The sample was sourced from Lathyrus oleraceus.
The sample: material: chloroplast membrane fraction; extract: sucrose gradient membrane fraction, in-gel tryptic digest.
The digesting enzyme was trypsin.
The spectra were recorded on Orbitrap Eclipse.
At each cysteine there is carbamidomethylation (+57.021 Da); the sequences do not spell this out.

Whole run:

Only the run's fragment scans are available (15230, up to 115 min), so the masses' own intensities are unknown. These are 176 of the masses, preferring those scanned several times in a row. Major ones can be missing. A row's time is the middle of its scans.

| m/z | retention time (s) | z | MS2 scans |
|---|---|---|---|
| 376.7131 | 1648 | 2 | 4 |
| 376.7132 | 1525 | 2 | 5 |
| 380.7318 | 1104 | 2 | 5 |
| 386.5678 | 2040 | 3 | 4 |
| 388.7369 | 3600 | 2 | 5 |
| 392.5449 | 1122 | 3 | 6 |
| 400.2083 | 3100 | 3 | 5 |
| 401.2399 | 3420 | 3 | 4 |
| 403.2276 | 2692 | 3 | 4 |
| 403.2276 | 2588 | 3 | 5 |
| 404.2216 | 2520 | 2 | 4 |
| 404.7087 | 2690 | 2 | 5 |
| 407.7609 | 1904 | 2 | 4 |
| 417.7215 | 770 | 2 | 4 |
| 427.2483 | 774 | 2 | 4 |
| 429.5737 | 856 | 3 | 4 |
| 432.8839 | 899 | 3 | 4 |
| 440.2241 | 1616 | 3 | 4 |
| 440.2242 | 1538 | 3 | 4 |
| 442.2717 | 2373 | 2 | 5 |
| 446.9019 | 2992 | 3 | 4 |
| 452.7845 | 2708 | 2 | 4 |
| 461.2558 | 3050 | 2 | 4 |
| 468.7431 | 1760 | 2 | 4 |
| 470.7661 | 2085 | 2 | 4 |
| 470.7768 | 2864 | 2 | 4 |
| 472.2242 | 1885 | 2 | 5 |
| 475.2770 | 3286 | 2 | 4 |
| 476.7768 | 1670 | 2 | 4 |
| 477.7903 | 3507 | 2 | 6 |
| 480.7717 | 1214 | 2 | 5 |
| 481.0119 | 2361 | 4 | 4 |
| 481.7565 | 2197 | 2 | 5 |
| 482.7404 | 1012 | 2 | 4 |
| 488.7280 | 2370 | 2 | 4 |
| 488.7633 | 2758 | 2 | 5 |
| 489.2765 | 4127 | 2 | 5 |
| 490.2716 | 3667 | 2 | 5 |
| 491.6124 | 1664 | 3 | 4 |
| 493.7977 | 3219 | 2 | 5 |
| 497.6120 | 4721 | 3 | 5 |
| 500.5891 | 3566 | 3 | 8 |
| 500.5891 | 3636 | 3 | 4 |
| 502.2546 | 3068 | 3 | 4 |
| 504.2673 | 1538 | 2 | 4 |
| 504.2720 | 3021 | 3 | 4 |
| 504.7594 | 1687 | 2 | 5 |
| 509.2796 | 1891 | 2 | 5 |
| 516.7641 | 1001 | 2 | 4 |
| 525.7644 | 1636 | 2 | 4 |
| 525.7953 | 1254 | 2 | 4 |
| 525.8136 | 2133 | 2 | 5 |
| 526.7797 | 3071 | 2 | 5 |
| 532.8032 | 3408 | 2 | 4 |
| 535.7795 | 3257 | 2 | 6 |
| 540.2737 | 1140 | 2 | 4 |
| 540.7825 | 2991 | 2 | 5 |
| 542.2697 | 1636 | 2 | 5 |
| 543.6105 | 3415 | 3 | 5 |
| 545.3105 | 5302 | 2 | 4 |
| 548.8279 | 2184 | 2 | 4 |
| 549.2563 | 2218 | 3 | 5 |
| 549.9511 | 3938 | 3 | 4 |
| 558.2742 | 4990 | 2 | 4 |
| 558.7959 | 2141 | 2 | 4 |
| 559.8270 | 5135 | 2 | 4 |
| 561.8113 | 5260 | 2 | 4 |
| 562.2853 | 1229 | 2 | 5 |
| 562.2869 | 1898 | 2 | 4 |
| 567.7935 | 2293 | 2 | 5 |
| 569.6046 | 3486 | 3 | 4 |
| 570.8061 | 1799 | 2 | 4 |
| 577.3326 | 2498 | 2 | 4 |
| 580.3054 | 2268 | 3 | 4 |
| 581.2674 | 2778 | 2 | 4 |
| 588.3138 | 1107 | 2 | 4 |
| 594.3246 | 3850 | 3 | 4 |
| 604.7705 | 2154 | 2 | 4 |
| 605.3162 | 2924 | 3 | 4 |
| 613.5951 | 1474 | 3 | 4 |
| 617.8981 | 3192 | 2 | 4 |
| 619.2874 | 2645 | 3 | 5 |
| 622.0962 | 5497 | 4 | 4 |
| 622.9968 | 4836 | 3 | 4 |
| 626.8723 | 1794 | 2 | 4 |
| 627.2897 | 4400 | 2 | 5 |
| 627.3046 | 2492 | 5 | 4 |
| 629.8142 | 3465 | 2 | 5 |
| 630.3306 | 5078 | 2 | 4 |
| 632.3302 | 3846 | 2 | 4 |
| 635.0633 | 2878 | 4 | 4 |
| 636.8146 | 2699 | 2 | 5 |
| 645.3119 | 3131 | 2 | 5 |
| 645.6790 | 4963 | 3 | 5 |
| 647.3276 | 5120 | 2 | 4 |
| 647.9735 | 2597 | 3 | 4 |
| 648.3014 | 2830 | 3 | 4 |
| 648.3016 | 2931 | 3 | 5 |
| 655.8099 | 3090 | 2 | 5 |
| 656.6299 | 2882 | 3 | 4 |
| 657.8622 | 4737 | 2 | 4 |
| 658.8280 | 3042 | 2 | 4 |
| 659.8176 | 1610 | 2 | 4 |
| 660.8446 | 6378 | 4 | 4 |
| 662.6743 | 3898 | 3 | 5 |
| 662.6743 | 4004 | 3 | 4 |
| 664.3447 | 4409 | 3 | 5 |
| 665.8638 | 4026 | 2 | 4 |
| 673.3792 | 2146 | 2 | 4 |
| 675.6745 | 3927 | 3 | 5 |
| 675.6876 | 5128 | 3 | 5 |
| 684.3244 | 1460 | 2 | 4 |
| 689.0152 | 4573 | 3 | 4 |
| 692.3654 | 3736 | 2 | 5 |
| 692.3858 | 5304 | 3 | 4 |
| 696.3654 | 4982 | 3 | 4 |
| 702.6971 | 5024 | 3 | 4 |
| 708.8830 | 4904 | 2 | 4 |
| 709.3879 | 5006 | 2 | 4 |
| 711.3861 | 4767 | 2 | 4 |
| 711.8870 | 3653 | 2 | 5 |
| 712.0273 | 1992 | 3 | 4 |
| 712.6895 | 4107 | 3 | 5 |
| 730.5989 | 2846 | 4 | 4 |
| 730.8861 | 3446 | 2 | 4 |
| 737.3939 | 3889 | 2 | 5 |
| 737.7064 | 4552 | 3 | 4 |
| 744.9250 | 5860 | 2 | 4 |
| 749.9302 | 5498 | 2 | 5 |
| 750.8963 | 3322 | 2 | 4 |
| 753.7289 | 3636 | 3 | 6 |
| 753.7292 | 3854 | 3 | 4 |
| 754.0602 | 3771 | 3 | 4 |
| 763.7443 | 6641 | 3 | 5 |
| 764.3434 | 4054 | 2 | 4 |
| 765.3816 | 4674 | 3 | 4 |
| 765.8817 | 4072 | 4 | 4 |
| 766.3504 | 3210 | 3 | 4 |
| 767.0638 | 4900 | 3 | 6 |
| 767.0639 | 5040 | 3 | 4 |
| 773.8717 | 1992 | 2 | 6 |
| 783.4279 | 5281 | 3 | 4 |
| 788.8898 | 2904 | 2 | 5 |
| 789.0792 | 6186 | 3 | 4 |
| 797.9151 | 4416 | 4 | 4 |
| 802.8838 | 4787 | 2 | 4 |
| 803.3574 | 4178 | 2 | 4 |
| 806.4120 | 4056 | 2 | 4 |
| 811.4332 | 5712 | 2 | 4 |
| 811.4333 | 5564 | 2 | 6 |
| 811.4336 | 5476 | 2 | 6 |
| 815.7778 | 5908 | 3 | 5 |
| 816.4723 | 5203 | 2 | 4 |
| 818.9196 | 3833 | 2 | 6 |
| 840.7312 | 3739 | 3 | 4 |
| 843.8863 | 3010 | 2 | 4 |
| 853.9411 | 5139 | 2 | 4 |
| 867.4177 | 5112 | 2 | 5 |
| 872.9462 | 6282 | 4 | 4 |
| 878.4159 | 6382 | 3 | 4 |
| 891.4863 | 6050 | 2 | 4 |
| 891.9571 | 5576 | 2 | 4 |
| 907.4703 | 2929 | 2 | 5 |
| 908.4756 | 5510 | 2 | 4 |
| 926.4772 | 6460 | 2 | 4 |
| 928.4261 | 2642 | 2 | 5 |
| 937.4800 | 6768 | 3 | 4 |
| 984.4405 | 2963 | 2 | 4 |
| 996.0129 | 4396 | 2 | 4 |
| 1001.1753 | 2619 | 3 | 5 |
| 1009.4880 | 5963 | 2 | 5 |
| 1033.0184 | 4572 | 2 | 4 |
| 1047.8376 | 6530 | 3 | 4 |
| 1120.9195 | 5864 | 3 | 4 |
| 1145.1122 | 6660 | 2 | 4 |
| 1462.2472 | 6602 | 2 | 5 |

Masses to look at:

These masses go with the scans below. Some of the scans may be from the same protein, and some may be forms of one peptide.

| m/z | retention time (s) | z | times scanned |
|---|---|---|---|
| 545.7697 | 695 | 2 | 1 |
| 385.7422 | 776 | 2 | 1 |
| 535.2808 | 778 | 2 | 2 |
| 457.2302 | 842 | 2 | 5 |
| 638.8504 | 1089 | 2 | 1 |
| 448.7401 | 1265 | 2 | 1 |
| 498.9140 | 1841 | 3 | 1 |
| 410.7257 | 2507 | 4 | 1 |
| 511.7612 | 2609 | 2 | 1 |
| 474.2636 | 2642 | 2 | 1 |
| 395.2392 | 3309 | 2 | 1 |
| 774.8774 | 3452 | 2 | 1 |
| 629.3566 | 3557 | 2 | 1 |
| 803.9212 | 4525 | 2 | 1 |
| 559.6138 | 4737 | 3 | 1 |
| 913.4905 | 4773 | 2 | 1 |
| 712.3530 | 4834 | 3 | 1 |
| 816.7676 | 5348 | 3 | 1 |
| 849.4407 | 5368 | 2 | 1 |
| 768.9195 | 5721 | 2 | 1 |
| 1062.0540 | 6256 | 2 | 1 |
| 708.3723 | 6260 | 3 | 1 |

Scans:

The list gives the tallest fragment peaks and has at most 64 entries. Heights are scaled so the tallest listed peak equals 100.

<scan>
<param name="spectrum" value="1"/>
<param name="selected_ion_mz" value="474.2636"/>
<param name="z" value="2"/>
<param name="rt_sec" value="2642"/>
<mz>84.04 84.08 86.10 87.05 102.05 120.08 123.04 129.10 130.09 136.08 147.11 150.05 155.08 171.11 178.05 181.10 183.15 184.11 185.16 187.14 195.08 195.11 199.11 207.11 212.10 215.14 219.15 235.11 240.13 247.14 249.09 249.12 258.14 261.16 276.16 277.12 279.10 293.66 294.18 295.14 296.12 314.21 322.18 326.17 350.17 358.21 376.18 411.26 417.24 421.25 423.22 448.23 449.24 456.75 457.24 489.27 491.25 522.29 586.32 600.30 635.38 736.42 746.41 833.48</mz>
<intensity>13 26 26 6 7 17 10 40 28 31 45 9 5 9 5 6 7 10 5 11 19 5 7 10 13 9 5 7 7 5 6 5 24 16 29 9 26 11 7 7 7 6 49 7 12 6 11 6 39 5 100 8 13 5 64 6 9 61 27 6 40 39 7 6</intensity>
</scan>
Assignments:
ion	m/z
y1+ +K	147.11
y2+ +E	276.16
y3+ +F	423.22
y4+ +V	522.29
y5+ +L	635.38
y6+ +T	736.42
y7+ +P	833.48
y7++	417.24
b2+ +NP	212.10
y1-H2O+	129.10
y1-NH3+	130.09
y2-H2O+	258.14
b2-NH3+	195.08
b3-H2O+	295.14
b3-NH3+	296.12
a1+	87.05
a2+	184.11
PT-CO internal	171.11
PT-H2O internal	181.10
TL-CO internal	187.14
PT internal	199.11
TL internal	215.14
VF-CO internal	219.15
VF internal	247.14
FE-CO internal	249.12
FE internal	277.12
TLV internal	314.21
VFE internal	376.18
PTLV internal	411.26
LVFE internal	489.27
imm. E-H2O	84.04
imm. K-NH3	84.08
imm. L/I	86.10
imm. E	102.05
imm. F	120.08
Hits:
1) NPTLVFEK (confidence 0.99)

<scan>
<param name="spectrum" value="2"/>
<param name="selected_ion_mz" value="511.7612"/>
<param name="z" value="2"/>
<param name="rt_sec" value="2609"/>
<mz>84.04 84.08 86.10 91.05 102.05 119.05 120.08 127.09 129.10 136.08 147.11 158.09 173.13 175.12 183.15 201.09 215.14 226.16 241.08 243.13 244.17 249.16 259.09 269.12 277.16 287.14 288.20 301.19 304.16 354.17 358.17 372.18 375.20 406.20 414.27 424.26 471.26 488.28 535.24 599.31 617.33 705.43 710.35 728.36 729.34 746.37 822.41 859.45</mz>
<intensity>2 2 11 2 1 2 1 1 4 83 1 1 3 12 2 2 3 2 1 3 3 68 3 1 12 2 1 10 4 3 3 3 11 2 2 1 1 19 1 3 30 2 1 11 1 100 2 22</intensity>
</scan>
Assignments:
ion	m/z
y1+ +R	175.12
y2+ +E	304.16
y3+ +A	375.20
y4+ +L	488.28
y5+ +E	617.33
y6+ +E	746.37
y7+ +L	859.45
b2+ +YL	277.16
b3+ +E	406.20
b4+ +E	535.24
y1-NH3+	158.09
y2-NH3+	287.14
y3-NH3+	358.17
y4-NH3+	471.26
y5-H2O+	599.31
y6-H2O+	728.36
y6-NH3+	729.34
a2+	249.16
AE internal	201.09
LE-CO internal	215.14
EE-H2O internal	241.08
LE internal	243.13
EE internal	259.09
LEE-H2O internal	354.17
LEE internal	372.18
imm. E-H2O	84.04
imm. L/I	86.10
imm. E	102.05
imm. Y	136.08
Hits:
1) YLEELAER (confidence 0.99)

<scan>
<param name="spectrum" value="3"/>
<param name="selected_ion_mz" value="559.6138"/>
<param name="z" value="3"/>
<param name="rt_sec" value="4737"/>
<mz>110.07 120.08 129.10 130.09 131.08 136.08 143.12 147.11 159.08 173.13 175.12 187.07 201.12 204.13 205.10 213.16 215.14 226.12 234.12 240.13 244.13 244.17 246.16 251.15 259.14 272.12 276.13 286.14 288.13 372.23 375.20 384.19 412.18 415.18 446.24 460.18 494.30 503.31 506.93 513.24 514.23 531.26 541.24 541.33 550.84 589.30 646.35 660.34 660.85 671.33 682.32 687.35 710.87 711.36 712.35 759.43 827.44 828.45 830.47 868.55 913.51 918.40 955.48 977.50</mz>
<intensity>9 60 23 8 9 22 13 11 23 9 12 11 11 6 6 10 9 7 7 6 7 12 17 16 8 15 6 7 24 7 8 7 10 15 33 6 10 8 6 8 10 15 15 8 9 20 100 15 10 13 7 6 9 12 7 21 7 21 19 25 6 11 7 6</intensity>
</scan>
Assignments:
ion	m/z
y1+ +R	175.12
y2+ +A	246.16
y3+ +E	375.20
y4+ +A	446.24
y6+ +SL	646.35
y7+ +L	759.43
y8+ +A	830.47
y9+ +M[+15.9949]	977.50
b2+ +DA	187.07
b3+ +V	286.14
b9+	918.40
y9-CH4SO+	913.51
y13-H2O++	687.35
b7-H2O+	682.32
a2+	159.08
AEA internal	272.12
Hits:
1) DAVQNATM[+15.9949]ALSLAEAR (confidence 0.99)

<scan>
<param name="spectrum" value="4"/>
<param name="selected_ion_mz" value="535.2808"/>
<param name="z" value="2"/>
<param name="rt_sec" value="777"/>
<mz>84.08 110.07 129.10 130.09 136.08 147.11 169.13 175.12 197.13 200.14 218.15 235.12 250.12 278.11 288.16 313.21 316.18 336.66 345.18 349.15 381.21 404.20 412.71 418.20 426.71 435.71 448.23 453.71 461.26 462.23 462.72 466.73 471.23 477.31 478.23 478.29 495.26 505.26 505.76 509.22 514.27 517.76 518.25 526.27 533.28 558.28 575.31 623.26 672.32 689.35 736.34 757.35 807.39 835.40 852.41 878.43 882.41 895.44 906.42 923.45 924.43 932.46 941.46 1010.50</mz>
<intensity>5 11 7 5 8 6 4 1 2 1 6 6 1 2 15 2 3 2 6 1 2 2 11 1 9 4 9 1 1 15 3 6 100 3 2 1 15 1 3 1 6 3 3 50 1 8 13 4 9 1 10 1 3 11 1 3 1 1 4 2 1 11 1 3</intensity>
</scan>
Assignments:
ion	m/z
y1+ +K	147.11
y2+ +A	218.15
y3+ +Y	381.21
y4+ +N	495.26
y6+ +FD	757.35
b2+ +RR	313.21
b4+ +FD	575.31
b4++	288.16
b5+ +N	689.35
b5++	345.18
b6+ +Y	852.41
b6++	426.71
b7+ +A	923.45
b7++	462.23
y1-H2O+	129.10
y1-NH3+	130.09
y2-H2O+	200.14
y4-NH3+	478.23
y7-H2O+	895.44
b4-NH3+	558.28
b5-NH3+	672.32
b5-NH3++	336.66
b6-NH3++	418.20
b7-NH3+	906.42
b7-NH3++	453.71
NY-CO internal	250.12
NY internal	278.11
NYA internal	349.15
imm. K-NH3	84.08
imm. Y	136.08
Hits:
1) RRFDNYAK (confidence 0.99)

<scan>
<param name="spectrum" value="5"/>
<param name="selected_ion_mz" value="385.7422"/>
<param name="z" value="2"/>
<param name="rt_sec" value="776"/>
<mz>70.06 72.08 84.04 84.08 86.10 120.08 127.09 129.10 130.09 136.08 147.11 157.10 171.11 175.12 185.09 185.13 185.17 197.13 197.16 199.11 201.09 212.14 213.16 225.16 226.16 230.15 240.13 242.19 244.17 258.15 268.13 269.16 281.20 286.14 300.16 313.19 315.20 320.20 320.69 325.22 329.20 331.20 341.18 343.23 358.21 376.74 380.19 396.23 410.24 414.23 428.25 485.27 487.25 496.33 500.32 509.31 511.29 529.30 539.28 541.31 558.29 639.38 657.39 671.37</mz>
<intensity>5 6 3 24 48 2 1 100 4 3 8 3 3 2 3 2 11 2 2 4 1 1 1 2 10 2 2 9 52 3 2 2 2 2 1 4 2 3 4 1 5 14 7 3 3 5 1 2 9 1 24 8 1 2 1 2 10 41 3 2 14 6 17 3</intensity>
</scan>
Assignments:
ion	m/z
y1+ +K	147.11
y2+ +P	244.17
y3+ +S	331.20
y4+ +P	428.25
y5+ +T	529.30
y6+ +K	657.39
y6++	329.20
b2+ +IK	242.19
b3+ +T	343.23
y1-H2O+	129.10
y1-NH3+	130.09
y2-H2O+	226.16
y3-H2O+	313.19
y4-H2O+	410.24
y5-H2O+	511.29
y6-H2O+	639.38
y6-H2O++	320.20
y6-NH3++	320.69
b2-NH3+	225.16
b3-H2O+	325.22
b5-H2O+	509.31
prec-H2O++	376.74
PS-CO internal	157.10
TP-CO internal	171.11
PS internal	185.09
TP internal	199.11
KT-H2O internal	212.14
KT internal	230.15
TPS-H2O internal	268.13
TPS internal	286.14
KTPS internal	414.23
imm. P	70.06
imm. K-NH3	84.08
imm. L/I	86.10
Hits:
1) IKTPSPK (confidence 0.99)

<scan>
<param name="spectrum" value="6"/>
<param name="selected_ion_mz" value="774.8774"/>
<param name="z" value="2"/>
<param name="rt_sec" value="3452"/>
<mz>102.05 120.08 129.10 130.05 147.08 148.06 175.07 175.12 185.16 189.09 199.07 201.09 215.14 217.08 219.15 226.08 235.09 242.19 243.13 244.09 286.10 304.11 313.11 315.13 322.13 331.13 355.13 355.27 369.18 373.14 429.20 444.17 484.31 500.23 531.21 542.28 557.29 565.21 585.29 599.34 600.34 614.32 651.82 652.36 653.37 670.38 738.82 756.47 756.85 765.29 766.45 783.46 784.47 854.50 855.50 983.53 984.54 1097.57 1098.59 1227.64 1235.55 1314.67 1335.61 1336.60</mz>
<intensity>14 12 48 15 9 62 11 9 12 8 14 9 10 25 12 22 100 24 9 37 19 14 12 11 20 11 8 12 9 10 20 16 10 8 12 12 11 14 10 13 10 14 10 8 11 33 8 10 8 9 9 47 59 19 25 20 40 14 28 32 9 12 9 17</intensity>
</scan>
Assignments: no assignments
Hits: none found

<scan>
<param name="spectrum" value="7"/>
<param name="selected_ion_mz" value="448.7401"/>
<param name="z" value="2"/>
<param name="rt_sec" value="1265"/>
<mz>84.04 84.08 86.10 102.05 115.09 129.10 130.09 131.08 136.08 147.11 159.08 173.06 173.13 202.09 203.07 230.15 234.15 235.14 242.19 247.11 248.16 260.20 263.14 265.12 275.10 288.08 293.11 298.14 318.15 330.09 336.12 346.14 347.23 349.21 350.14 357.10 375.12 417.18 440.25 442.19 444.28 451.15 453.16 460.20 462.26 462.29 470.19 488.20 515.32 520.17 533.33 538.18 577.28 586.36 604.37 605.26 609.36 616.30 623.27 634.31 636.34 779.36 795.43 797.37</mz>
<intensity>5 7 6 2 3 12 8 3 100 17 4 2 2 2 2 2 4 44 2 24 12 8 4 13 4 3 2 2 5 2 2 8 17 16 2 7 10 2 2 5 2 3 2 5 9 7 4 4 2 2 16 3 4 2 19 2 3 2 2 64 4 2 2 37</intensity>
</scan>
Assignments:
ion	m/z
y1+ +K	147.11
y2+ +S	234.15
y3+ +I	347.23
y5+ +YV	609.36
y7+ +GE	795.43
b2+ +TG	159.08
y1-H2O+	129.10
y1-NH3+	130.09
a2+	131.08
GEY internal	350.14
imm. E-H2O	84.04
imm. K-NH3	84.08
imm. L/I	86.10
imm. E	102.05
imm. Y	136.08
Hits:
1) TGEYVISK (confidence 0.90)
2) EYAALTTK (confidence 0.05)
Another sequence also explains some of the peaks.
Another precursor seems to contribute: VYGDDSLK [z=2] - y2+ 260.20, b2+ 263.14, y4+ 462.26, y5+ 577.28, y6+ 634.31, y7+ 797.37

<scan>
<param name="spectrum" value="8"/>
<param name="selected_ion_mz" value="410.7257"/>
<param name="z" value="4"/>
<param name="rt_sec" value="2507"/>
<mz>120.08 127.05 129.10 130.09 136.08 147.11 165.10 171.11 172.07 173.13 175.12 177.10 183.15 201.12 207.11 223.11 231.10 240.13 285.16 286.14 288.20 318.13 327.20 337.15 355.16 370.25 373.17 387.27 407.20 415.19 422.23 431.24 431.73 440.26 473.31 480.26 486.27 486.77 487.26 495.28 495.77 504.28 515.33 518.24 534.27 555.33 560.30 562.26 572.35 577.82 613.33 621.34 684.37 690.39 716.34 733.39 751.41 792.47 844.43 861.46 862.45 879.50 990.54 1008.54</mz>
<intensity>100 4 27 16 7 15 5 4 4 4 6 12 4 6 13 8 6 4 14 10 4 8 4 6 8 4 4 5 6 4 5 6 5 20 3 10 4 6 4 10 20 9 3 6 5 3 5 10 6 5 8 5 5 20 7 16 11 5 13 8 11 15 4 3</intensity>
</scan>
Assignments: no assignments
Hits: unknown

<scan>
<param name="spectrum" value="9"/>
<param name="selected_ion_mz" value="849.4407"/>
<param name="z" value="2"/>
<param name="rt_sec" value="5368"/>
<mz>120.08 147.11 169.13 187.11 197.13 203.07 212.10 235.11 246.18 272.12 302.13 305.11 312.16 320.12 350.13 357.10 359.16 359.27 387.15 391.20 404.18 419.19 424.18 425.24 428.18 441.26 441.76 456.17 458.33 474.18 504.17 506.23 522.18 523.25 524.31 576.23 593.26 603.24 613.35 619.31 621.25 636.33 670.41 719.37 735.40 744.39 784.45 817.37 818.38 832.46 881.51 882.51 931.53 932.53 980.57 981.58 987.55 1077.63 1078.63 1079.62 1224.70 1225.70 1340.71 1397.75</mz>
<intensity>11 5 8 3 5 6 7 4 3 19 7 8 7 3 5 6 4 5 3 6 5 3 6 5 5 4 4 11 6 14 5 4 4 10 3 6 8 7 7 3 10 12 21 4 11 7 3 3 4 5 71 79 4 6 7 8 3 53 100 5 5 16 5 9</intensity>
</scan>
Assignments:
ion	m/z
y1+ +K	147.11
y2+ +V	246.18
y3+ +L	359.27
y4+ +V	458.33
y6+ +PD	670.41
y7+ +N	784.45
y8+ +P	881.51
y8++	441.26
y9+ +V	980.57
y10+ +P	1077.63
y11+ +F	1224.70
b2+ +SD	203.07
b3+ +V	302.13
b4+ +G	359.16
b5+ +D	474.18
b6+ +F	621.25
b8+ +PV	817.37
b5-H2O+	456.17
b6-H2O+	603.24
a6+	593.26
DVG internal	272.12
PDV internal	312.16
GDF internal	320.12
DVGD internal	387.15
VGDF internal	419.19
PNPD internal	424.18
PDVL internal	425.24
PNPDV internal	523.25
PNPDVL internal	636.33
imm. F	120.08
y8+ M+1	882.51
y9+ M+1	981.58
Hits:
1) SDVGDFPVPNPDVLVK (confidence 0.99)

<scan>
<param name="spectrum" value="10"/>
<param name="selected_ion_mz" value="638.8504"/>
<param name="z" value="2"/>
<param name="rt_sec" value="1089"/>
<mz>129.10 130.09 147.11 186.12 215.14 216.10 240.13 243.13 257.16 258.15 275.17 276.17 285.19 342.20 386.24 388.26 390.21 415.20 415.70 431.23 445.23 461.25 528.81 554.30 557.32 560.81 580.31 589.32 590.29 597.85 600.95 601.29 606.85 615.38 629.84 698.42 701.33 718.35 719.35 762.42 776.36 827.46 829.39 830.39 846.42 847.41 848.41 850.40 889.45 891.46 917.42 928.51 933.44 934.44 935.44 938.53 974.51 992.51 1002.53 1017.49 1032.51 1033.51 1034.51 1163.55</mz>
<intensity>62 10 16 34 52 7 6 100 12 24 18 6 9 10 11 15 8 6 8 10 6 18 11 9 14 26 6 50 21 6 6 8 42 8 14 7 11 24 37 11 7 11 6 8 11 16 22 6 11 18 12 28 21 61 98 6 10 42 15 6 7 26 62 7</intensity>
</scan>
Assignments:
ion	m/z
y1+ +K	147.11
y2+ +Q	275.17
y3+ +L	388.26
y5+ +NL	615.38
y6+ +M[+15.9949]	762.42
y7+ +E	891.46
y8+ +T	992.51
y9++ +K	560.81
y10++ +G	589.32
b3+ +VGK	285.19
b4+ +T	386.24
b5++ +E	258.15
b7+ +M[+15.9949]N	776.36
b8+ +L	889.45
b8++	445.23
b9+ +L	1002.53
y1-NH3+	130.09
y2-H2O+	257.16
y6-CH4SO+	698.42
y7-CH4SO+	827.46
y8-CH4SO+	928.51
y8-H2O+	974.51
y9-CH4SO++	528.81
y10-CH4SO++	557.32
y10-H2O++	580.31
b9-CH4SO+	938.53
a2+	129.10
prec-CH4SO++	606.85
Hits:
1) VGKTEM[+15.9949]NLLQK (confidence 0.99)
Another precursor seems to contribute: LEVSQQEANTR [z=2] - b2+ 243.13, y2+ 276.17, b3+ 342.20, y3+ 390.21, y4+ 461.25, y5+ 590.29, y6+ 718.35, y8+ 933.44, y9+ 1032.51

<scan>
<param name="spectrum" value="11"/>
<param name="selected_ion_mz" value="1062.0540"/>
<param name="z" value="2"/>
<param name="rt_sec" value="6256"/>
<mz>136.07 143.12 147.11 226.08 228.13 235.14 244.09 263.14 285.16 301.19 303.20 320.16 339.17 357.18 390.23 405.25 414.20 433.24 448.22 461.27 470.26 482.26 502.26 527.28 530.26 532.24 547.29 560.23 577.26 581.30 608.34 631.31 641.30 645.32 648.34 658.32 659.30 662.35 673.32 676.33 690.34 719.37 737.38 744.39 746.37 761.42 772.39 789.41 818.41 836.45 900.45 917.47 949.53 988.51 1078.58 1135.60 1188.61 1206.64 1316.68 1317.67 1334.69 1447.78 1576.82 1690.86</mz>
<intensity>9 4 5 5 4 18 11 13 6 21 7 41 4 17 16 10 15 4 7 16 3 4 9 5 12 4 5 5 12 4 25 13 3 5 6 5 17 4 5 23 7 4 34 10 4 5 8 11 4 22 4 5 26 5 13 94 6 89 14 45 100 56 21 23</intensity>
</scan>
Assignments:
ion	m/z
y1+ +K	147.11
y3+ +GV	303.20
y4+ +S	390.23
y5+ +A	461.27
y6+ +F	608.34
y7+ +E	737.38
y8+ +V	836.45
y9+ +L	949.53
y10+ +E	1078.58
y11+ +G	1135.60
y12+ +A	1206.64
y13+ +Q	1334.69
y14+ +I	1447.78
y15+ +E	1576.82
y16+ +N	1690.86
b2+ +VY	263.14
b3+ +G	320.16
b4+ +L	433.24
b5+ +N	547.29
b6+ +E	676.33
b7+ +I	789.41
b8+ +Q	917.47
b9+ +A	988.51
y7-H2O+	719.37
y13-H2O+	1316.68
y13-NH3+	1317.67
b5-NH3+	530.26
b6-H2O+	658.32
b6-NH3+	659.30
b7-NH3+	772.39
b8-NH3+	900.45
a2+	235.14
a4+	405.25
a6+	648.34
a7+	761.42
NE-H2O internal	226.08
LN internal	228.13
NE internal	244.09
GLN internal	285.16
LNE-H2O internal	339.17
LNE internal	357.18
GLNE internal	414.20
YGLN internal	448.22
LNEI internal	470.26
imm. Y	136.07
Hits:
1) VYGLNEIQAGELVEFASGVK (confidence 0.99)

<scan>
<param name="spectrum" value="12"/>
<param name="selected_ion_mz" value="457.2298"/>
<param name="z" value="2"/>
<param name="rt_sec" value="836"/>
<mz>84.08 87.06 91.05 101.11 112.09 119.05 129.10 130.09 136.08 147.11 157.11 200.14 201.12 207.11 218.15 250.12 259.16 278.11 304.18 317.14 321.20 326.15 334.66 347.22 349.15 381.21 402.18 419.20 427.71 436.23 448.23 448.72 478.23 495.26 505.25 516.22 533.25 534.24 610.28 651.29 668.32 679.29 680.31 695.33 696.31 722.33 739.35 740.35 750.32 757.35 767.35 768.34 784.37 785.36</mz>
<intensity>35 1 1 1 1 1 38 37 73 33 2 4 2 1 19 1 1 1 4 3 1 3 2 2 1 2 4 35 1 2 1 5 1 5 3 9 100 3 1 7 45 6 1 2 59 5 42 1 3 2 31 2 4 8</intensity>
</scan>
Compared with scan 4, the neutral mass is about 156.10 Da lighter. The peaks in common include that scan's y1+, y2+, y3+, y4+ and y6+. Shifted by that mass: scan 4's b4+ to 419.20 (b3+ here), b5+ to 533.25 (b4+ here), b6+ to 696.31 (b5+ here), b7+ to 767.35 (b6+ here).
Assignments:
ion	m/z
y1+ +K	147.11
y2+ +A	218.15
y3+ +Y	381.21
y4+ +N	495.26
y5+ +D	610.28
y6+ +F	757.35
b2+ +RF	304.18
b3+ +D	419.20
b4+ +N	533.25
b5+ +Y	696.31
b6+ +A	767.35
y1-H2O+	129.10
y1-NH3+	130.09
y2-H2O+	200.14
y2-NH3+	201.12
y4-NH3+	478.23
b3-NH3+	402.18
b4-NH3+	516.22
b5-NH3+	679.29
b6-NH3+	750.32
a4+	505.25
a5+	668.32
a6+	739.35
prec-H2O++	448.23
prec-NH3++	448.72
NY-CO internal	250.12
NY internal	278.11
NYA internal	349.15
imm. K-NH3	84.08
imm. N	87.06
imm. K	101.11
imm. R-NH3	112.09
imm. Y	136.08
Hits:
1) RFDNYAK (confidence 0.99)

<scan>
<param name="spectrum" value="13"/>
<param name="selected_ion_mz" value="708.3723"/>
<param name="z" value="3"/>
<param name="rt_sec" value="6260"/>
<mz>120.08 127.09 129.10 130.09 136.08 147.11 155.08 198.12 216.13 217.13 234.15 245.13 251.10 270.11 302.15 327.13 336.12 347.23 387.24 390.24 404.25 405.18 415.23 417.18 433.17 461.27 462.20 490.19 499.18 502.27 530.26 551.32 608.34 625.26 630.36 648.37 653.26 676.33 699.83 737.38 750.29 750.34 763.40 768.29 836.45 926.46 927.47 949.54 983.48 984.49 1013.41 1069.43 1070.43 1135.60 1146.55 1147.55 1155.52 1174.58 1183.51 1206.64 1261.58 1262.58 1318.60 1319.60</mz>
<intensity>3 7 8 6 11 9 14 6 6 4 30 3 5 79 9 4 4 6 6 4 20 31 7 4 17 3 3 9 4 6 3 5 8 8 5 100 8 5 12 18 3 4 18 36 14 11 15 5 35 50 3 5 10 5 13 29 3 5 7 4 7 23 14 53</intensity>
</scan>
The same neutral mass as scan 11, in a different charge state and at about the same time. Shared peaks include that scan's y4+, y5+, y6+, y7+, y8+, y9+, y11+ and y12+.
Assignments:
ion	m/z
y1+ +K	147.11
y4+ +SGV	390.24
y5+ +A	461.27
y6+ +F	608.34
y7+ +E	737.38
y8+ +V	836.45
y9+ +L	949.54
y11+ +GE	1135.60
y12+ +A	1206.64
b6+	676.33
b11+	1174.58
y1-H2O+	129.10
y1-NH3+	130.09
b2-H2O+	245.13
b3-H2O+	302.15
b4-H2O+	415.23
b5-NH3+	530.26
imm. F	120.08
imm. Y	136.08
Hits:
1) VYGLNEIQAGELVEFASGVK (confidence 0.90)

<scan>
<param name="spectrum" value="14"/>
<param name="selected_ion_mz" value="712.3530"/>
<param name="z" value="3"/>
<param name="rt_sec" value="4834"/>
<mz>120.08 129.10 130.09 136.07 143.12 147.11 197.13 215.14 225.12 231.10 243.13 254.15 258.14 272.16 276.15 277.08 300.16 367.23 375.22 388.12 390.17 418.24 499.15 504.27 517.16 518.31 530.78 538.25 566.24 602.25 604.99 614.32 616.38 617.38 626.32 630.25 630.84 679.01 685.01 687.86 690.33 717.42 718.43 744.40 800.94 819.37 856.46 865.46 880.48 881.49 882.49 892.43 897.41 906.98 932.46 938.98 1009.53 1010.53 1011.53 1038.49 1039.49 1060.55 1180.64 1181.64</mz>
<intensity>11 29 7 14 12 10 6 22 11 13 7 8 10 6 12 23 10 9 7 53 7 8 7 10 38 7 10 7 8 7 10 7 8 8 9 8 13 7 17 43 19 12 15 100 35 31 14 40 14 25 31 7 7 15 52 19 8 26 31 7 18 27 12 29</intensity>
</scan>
Assignments:
ion	m/z
y1+ +K	147.11
y2+ +E	276.15
y3+ +V	375.22
y4+ +E	504.27
y6+ +AD	690.33
y7+ +E	819.37
y8+ +L	932.46
y9+ +K	1060.55
y9++	530.78
y11++ +SL	630.84
y12++ +N	687.86
y13++ +L	744.40
y14++ +I	800.94
y15++ +E	865.46
y16++ +M[+15.9949]	938.98
y16+++	626.32
y1-H2O+	129.10
y1-NH3+	130.09
y2-H2O+	258.14
y15-H2O++	856.46
y16-CH4SO++	906.98
b3-H2O+	388.12
b4-H2O+	517.16
b5-H2O+	630.25
a2+	231.10
EM[+15.9949] internal	277.08
M[+15.9949]EI internal	390.17
Hits:
1) EEM[+15.9949]EILNSLKLEADEVEK (confidence 0.99)
Another precursor seems to contribute: ELGLEYTVVSVGR [z=2] - b2+ 243.13, b3+ 300.16, y4+ 418.24, y6+ 616.38, y7+ 717.42, y9+ 1009.53

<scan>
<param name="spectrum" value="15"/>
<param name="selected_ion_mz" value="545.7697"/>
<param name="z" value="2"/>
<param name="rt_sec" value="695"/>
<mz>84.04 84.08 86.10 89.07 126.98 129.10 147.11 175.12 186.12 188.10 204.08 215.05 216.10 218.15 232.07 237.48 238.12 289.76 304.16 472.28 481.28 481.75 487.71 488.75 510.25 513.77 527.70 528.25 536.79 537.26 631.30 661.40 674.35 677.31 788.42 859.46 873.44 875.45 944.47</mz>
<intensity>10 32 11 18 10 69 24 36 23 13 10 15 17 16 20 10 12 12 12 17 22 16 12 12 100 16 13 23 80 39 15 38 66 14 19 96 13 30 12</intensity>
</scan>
Assignments:
ion	m/z
y1+ +R	175.12
y2+ +E	304.16
y5+ +QEI	674.35
y7+ +GK	859.46
y8++ +C	510.25
b2+ +AC	232.07
a2+	204.08
imm. E-H2O	84.04
imm. K-NH3	84.08
imm. L/I	86.10
Hits:
1) ACGKQEIER (confidence 0.85)

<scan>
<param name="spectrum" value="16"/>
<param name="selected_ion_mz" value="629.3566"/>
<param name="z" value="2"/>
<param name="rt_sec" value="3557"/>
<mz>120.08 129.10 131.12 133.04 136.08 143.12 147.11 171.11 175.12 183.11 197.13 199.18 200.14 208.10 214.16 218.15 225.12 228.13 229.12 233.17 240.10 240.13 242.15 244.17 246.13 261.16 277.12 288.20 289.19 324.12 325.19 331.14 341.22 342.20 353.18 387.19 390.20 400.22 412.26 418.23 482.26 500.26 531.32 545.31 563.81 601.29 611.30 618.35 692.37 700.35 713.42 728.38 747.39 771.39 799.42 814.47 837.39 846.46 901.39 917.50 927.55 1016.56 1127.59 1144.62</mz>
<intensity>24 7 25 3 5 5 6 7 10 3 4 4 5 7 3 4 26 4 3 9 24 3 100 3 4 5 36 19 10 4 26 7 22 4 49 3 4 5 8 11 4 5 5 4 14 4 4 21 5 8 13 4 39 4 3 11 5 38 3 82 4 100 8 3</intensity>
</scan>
Assignments:
ion	m/z
y1+ +K	147.11
y2+ +A	218.15
y3+ +A	289.19
y4+ +E	418.23
y5+ +L	531.32
y6+ +S	618.35
y7+ +E	747.39
y8+ +V	846.46
y9+ +A	917.50
y10+ +V	1016.56
y11+ +Q	1144.62
b2+ +LQ	242.15
b3+ +V	341.22
b4+ +A	412.26
y1-H2O+	129.10
y2-H2O+	200.14
y4-H2O+	400.22
y11-NH3+	1127.59
y11-H2O++	563.81
b2-NH3+	225.12
a2+	214.16
VA-CO internal	143.12
VA internal	171.11
QV internal	228.13
VE internal	229.12
AVES internal	387.19
Hits:
1) LQVAVESLEAAK (confidence 0.99)

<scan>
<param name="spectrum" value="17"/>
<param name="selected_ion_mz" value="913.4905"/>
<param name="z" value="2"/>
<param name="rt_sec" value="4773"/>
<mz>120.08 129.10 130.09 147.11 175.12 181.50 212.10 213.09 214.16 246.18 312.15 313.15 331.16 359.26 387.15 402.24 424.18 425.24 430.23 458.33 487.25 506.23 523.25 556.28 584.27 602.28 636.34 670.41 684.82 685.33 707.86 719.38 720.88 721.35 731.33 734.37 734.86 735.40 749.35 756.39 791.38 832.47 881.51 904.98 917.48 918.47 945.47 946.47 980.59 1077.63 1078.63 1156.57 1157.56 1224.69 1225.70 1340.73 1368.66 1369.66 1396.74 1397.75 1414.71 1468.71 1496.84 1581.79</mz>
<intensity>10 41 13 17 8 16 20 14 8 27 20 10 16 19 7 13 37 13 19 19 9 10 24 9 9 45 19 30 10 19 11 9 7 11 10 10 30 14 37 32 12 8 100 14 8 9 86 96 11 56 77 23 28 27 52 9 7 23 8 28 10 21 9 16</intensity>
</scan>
Against scan 9, the neutral mass is about 128.10 Da heavier. The peaks in common include scan 9's y2+, y3+, y4+, y6+, y8+, y9+, y10+ and y11+. Shifted by that mass: scan 9's b2+ to 331.16 (b3+ here), b3+ to 430.23 (b4+ here), b4+ to 487.25 (b5+ here), b5+ to 602.28 (b6+ here), b6+ to 749.35 (b7+ here).
Assignments:
ion	m/z
y1+ +K	147.11
y2+ +V	246.18
y3+ +L	359.26
y4+ +V	458.33
y6+ +PD	670.41
y8+ +PN	881.51
y9+ +V	980.59
y10+ +P	1077.63
y11+ +F	1224.69
y13+ +GD	1396.74
b3+ +KSD	331.16
b4+ +V	430.23
b5+ +G	487.25
b6+ +D	602.28
b7+ +F	749.35
b9+ +PV	945.47
b11+ +PN	1156.57
b13++ +PD	684.82
b14++ +V	734.37
y1-H2O+	129.10
y1-NH3+	130.09
b3-H2O+	313.15
b6-H2O+	584.27
b7-H2O+	731.33
a4+	402.24
a7+	721.35
prec-NH3++	904.98
PN internal	212.10
PD internal	213.09
PDV internal	312.15
DVGD internal	387.15
PNPD internal	424.18
PDVL internal	425.24
PNPDV internal	523.25
PNPDVL internal	636.34
imm. F	120.08
b9+ M+1	946.47
b11+ M+1	1157.56
Hits:
1) KSDVGDFPVPNPDVLVK (confidence 0.99)

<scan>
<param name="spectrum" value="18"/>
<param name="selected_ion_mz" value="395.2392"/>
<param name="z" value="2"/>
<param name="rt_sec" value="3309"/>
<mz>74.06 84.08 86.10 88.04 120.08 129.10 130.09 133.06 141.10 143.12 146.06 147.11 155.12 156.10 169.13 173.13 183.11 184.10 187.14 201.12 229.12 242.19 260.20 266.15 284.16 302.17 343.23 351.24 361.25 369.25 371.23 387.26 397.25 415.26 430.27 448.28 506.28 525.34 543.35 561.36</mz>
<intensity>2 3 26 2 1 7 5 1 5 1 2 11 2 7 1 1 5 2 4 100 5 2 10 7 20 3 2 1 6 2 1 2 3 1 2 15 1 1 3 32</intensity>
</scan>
Assignments:
ion	m/z
y1+ +K	147.11
y2+ +I	260.20
y3+ +T	361.25
y4+ +S	448.28
y5+ +L	561.36
b2+ +DI	229.12
y1-H2O+	129.10
y1-NH3+	130.09
y2-H2O+	242.19
y3-H2O+	343.23
y4-H2O+	430.27
y5-H2O+	543.35
a1+	88.04
a2+	201.12
LST-H2O internal	284.16
LST internal	302.17
ILST internal	415.26
imm. T	74.06
imm. K-NH3	84.08
imm. L/I	86.10
Hits:
1) DILSTIK (confidence 0.98)

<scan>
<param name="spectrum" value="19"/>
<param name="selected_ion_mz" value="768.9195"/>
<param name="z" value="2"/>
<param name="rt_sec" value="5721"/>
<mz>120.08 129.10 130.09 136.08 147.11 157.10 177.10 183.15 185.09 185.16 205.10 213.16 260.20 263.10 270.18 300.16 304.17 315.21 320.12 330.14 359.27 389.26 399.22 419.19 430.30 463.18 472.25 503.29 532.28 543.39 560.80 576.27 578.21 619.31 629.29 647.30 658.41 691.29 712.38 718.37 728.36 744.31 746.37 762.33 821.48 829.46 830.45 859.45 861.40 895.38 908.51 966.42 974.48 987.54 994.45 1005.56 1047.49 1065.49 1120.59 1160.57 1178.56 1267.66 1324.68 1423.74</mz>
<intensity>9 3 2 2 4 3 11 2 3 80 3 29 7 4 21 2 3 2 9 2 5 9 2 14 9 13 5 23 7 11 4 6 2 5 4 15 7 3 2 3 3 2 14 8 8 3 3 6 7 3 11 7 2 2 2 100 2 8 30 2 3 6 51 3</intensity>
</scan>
Assignments:
ion	m/z
y1+ +K	147.11
y2+ +L	260.20
y3+ +V	359.27
y4+ +A	430.30
y5+ +L	543.39
y6+ +D	658.41
y7+ +Y	821.48
y8+ +S	908.51
y9+ +P	1005.56
y9++	503.29
y10+ +D	1120.59
y10++	560.80
y11+ +F	1267.66
y12+ +G	1324.68
y13+ +V	1423.74
y13++	712.38
b2+ +IV	213.16
b3+ +G	270.18
b5+ +FD	532.28
b9+	994.45
b11+ +LA	1178.56
y1-H2O+	129.10
y1-NH3+	130.09
y9-H2O+	987.54
b11-H2O+	1160.57
a2+	185.16
VG internal	157.10
GF-CO internal	177.10
PS internal	185.09
GF internal	205.10
FD internal	263.10
DLA internal	300.16
VGF internal	304.17
GFD internal	320.12
DLAV internal	399.22
VGFD internal	419.19
DPSY internal	463.18
PSYDL internal	576.27
PSYDLA internal	647.30
imm. F	120.08
imm. Y	136.08
Hits:
1) IVGFDPSYDLAVLK (confidence 0.99)

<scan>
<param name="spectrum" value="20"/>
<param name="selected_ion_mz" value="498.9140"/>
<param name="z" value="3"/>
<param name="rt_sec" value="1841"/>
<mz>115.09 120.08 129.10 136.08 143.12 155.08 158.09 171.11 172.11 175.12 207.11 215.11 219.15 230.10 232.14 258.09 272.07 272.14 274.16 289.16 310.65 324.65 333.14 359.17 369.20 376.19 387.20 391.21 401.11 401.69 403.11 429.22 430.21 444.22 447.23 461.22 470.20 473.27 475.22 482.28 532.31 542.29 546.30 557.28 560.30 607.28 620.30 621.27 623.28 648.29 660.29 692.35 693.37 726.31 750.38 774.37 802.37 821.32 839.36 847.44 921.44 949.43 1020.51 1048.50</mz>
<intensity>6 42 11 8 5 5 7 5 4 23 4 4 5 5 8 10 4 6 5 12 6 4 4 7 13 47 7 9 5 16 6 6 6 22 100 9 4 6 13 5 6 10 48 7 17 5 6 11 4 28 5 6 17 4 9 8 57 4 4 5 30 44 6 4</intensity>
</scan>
Assignments:
ion	m/z
y1+ +R	175.12
y2+ +G	232.14
y3+ +G	289.16
y4+ +S	376.19
y5+ +A	447.23
y6+ +V	546.30
y7+ +F	693.37
y9+ +PG	847.44
b3+ +AYR	391.21
b5+ +PC	648.29
b5++	324.65
b7+ +PG	802.37
b7++	401.69
b8+ +F	949.43
b8++	475.22
b9+ +V	1048.50
y1-NH3+	158.09
y2-NH3+	215.11
y3-NH3+	272.14
y4-NH3+	359.17
y5-H2O+	429.22
y5-NH3+	430.21
a2+	207.11
a5+	620.30
a7+	774.37
a8+	921.44
a9+	1020.51
VA-CO internal	143.12
PG internal	155.08
VA internal	171.11
PC-CO internal	230.10
PC internal	258.09
imm. F	120.08
imm. Y	136.08
Hits:
1) AYRPCPGFVASGGR (confidence 0.99)

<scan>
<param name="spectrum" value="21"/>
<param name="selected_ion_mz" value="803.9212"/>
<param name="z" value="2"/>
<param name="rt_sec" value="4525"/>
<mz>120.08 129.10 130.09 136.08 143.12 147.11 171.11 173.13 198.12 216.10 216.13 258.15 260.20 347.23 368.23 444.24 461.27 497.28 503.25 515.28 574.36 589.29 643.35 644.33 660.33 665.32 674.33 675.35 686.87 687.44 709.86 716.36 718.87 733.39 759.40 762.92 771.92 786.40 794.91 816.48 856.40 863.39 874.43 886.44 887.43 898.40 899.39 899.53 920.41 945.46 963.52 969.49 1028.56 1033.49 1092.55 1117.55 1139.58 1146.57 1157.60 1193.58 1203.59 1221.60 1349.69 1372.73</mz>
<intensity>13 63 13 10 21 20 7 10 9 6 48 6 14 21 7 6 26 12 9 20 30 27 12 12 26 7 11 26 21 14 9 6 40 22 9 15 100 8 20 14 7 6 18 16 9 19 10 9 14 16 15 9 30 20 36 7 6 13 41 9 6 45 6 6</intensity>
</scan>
Assignments:
ion	m/z
y1+ +K	147.11
y2+ +L	260.20
y3+ +S	347.23
y4+ +N	461.27
y5+ +L	574.36
y6+ +I	687.44
y7+ +E	816.48
y8+ +M[+15.9949]	963.52
y9+ +E	1092.55
y10+ +E	1221.60
y11+ +K	1349.69
y11++	675.35
y12++ +S	718.87
b2+ +GL	171.11
b3+ +S	258.15
b5+ +KE	515.28
b6+ +E	644.33
b8+ +M[+15.9949]E	920.41
b9+ +I	1033.49
b10+ +L	1146.57
b12++ +NS	674.33
y1-H2O+	129.10
y1-NH3+	130.09
y4-NH3+	444.24
y9-CH4SO+	1028.56
y10-CH4SO+	1157.60
y10-H2O+	1203.59
y11-CH4SO++	643.35
y12-CH4SO+	1372.73
y12-CH4SO++	686.87
y12-H2O++	709.86
b4-H2O+	368.23
b5-H2O+	497.28
b8-CH4SO+	856.40
b9-CH4SO+	969.49
b12-H2O++	665.32
a2+	143.12
prec-CH4SO++	771.92
prec-H2O++	794.91
SK-H2O internal	198.12
SK internal	216.13
M[+15.9949]EIL internal	503.25
Hits:
1) GLSKEEM[+15.9949]EILNSLK (confidence 0.99)

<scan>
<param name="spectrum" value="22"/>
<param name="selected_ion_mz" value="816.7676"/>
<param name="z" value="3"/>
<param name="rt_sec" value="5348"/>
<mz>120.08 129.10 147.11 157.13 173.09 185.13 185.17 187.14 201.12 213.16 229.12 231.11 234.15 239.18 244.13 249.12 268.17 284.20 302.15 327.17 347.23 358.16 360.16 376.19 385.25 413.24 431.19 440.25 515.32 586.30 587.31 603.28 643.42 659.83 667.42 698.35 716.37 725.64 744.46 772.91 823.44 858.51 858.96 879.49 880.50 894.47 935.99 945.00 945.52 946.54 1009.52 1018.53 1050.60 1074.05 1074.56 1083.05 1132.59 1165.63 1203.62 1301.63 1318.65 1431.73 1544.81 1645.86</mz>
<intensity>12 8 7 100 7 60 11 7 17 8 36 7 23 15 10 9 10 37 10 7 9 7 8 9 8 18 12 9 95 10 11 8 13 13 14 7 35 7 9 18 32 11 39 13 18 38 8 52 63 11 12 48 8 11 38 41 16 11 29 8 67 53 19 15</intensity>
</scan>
Assignments:
ion	m/z
y1+ +K	147.11
y2+ +S	234.15
y3+ +L	347.23
y5+ +PA	515.32
y6+ +K	643.42
y7+ +T	744.46
y8+ +N	858.51
y11+ +EES	1203.62
y12+ +D	1318.65
y12++	659.83
y13+ +L	1431.73
y13++	716.37
y14+ +L	1544.81
y14++	772.91
y15+ +T	1645.86
y15++	823.44
y16++ +A	858.96
y17++ +A	894.47
y18++ +T	945.00
y19++ +F	1018.53
y20++ +E	1083.05
y21++ +V	1132.59
b2+ +AL	185.13
b3+ +V	284.20
b4+ +E	413.24
y1-H2O+	129.10
y4-NH3++	201.12
y12-NH3+	1301.63
y18-H2O++	935.99
y19-H2O++	1009.52
y20-H2O++	1074.05
a2+	157.13
a4+	385.25
TA internal	173.09
LV-CO internal	185.17
LV internal	213.16
VE internal	229.12
FT-H2O internal	231.11
TAA internal	244.13
FT internal	249.12
LDE internal	358.16
VEF internal	376.19
imm. F	120.08
Hits:
1) ALVEFTAATLLDEESNTKPALSK (confidence 0.99)

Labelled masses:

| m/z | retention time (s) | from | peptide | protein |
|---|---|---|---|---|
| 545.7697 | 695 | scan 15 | ACGKQEIER | Uncharacterized protein (A0A9D4ZUT4) |
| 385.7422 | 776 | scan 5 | IKTPSPK | Uncharacterized protein (A0A9D4ZUT4) |
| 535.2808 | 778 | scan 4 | RRFDNYAK | Photosystem I reaction center subunit III (A0A9D5BNZ7) |
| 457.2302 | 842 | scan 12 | RFDNYAK | Photosystem I reaction center subunit III (A0A9D5BNZ7) |
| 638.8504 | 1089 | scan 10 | VGKTEM[+15.9949]NLLQK | Violaxanthin de-epoxidase (A0A9D4XP18) |
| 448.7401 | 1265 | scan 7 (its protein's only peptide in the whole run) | TGEYVISK | NADH:ubiquinone oxidoreductase-like 20kDa subunit domain-containing protein (A0A9D4WJT7) (rests on one peptide) |
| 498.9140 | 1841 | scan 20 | AYRPCPGFVASGGR | Uncharacterized protein (A0A9D4ZUT4) |
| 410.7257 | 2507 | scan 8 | no label | - |
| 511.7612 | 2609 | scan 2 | YLEELAER | Inactive heme oxygenase 2 (A0A9D4W1Y8) |
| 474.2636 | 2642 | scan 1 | NPTLVFEK | Small ribosomal subunit protein bS1c (A0A9D5BN94) |
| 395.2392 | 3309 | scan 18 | DILSTIK | ATPA |
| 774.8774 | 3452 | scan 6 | no label | - |
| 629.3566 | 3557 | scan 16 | LQVAVESLEAAK | K(+) efflux antiporter 2 (A0A9D4XWH9) |
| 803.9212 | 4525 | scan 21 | GLSKEEM[+15.9949]EILNSLK | Violaxanthin de-epoxidase (A0A9D4XP18) |
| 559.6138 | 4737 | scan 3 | DAVQNATM[+15.9949]ALSLAEAR | K(+) efflux antiporter 2 (A0A9D4XWH9) |
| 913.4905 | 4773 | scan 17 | KSDVGDFPVPNPDVLVK | Violaxanthin de-epoxidase (A0A9D4XP18) |
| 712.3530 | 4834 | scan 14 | EEM[+15.9949]EILNSLKLEADEVEK | Violaxanthin de-epoxidase (A0A9D4XP18) |
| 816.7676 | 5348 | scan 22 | ALVEFTAATLLDEESNTKPALSK | AB hydrolase-1 domain-containing protein (A0A9D4WPN5) |
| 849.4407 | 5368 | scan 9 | SDVGDFPVPNPDVLVK | Violaxanthin de-epoxidase (A0A9D4XP18) |
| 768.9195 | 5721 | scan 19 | IVGFDPSYDLAVLK | Protease Do-like 5 (A0A9D5BPN0) |
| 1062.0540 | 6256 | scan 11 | VYGLNEIQAGELVEFASGVK | ATPA |
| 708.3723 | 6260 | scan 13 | VYGLNEIQAGELVEFASGVK | ATPA |

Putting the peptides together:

- Scans 3 and 16: 2 peptides of K(+) efflux antiporter 2 (KIW84_033671, A0A9D4XWH9). These scans cover residues 231-258 of its 1199 residues.
- Scans 4 and 12: 2 peptides of Photosystem I reaction center subunit III (KIW84_014646, A0A9D5BNZ7). These scans cover residues 154-161 of its 257 residues.
- Scans 5, 15 and 20: 3 peptides of Uncharacterized protein (KIW84_070706, A0A9D4ZUT4). These scans cover residues 95-103, 128-141 and 159-165 of its 172 residues.
- Scans 9, 10, 14, 17 and 21: 5 peptides of Violaxanthin de-epoxidase (KIW84_030223, A0A9D4XP18). These scans cover residues 199-215, 406-416 and 434-455 of its 467 residues.
- Scans 11, 13 and 18: 2 peptides of ATP synthase subunit alpha, mitochondrial (ATPA, P05493). These scans cover residues 43-62 and 470-476 of its 507 residues.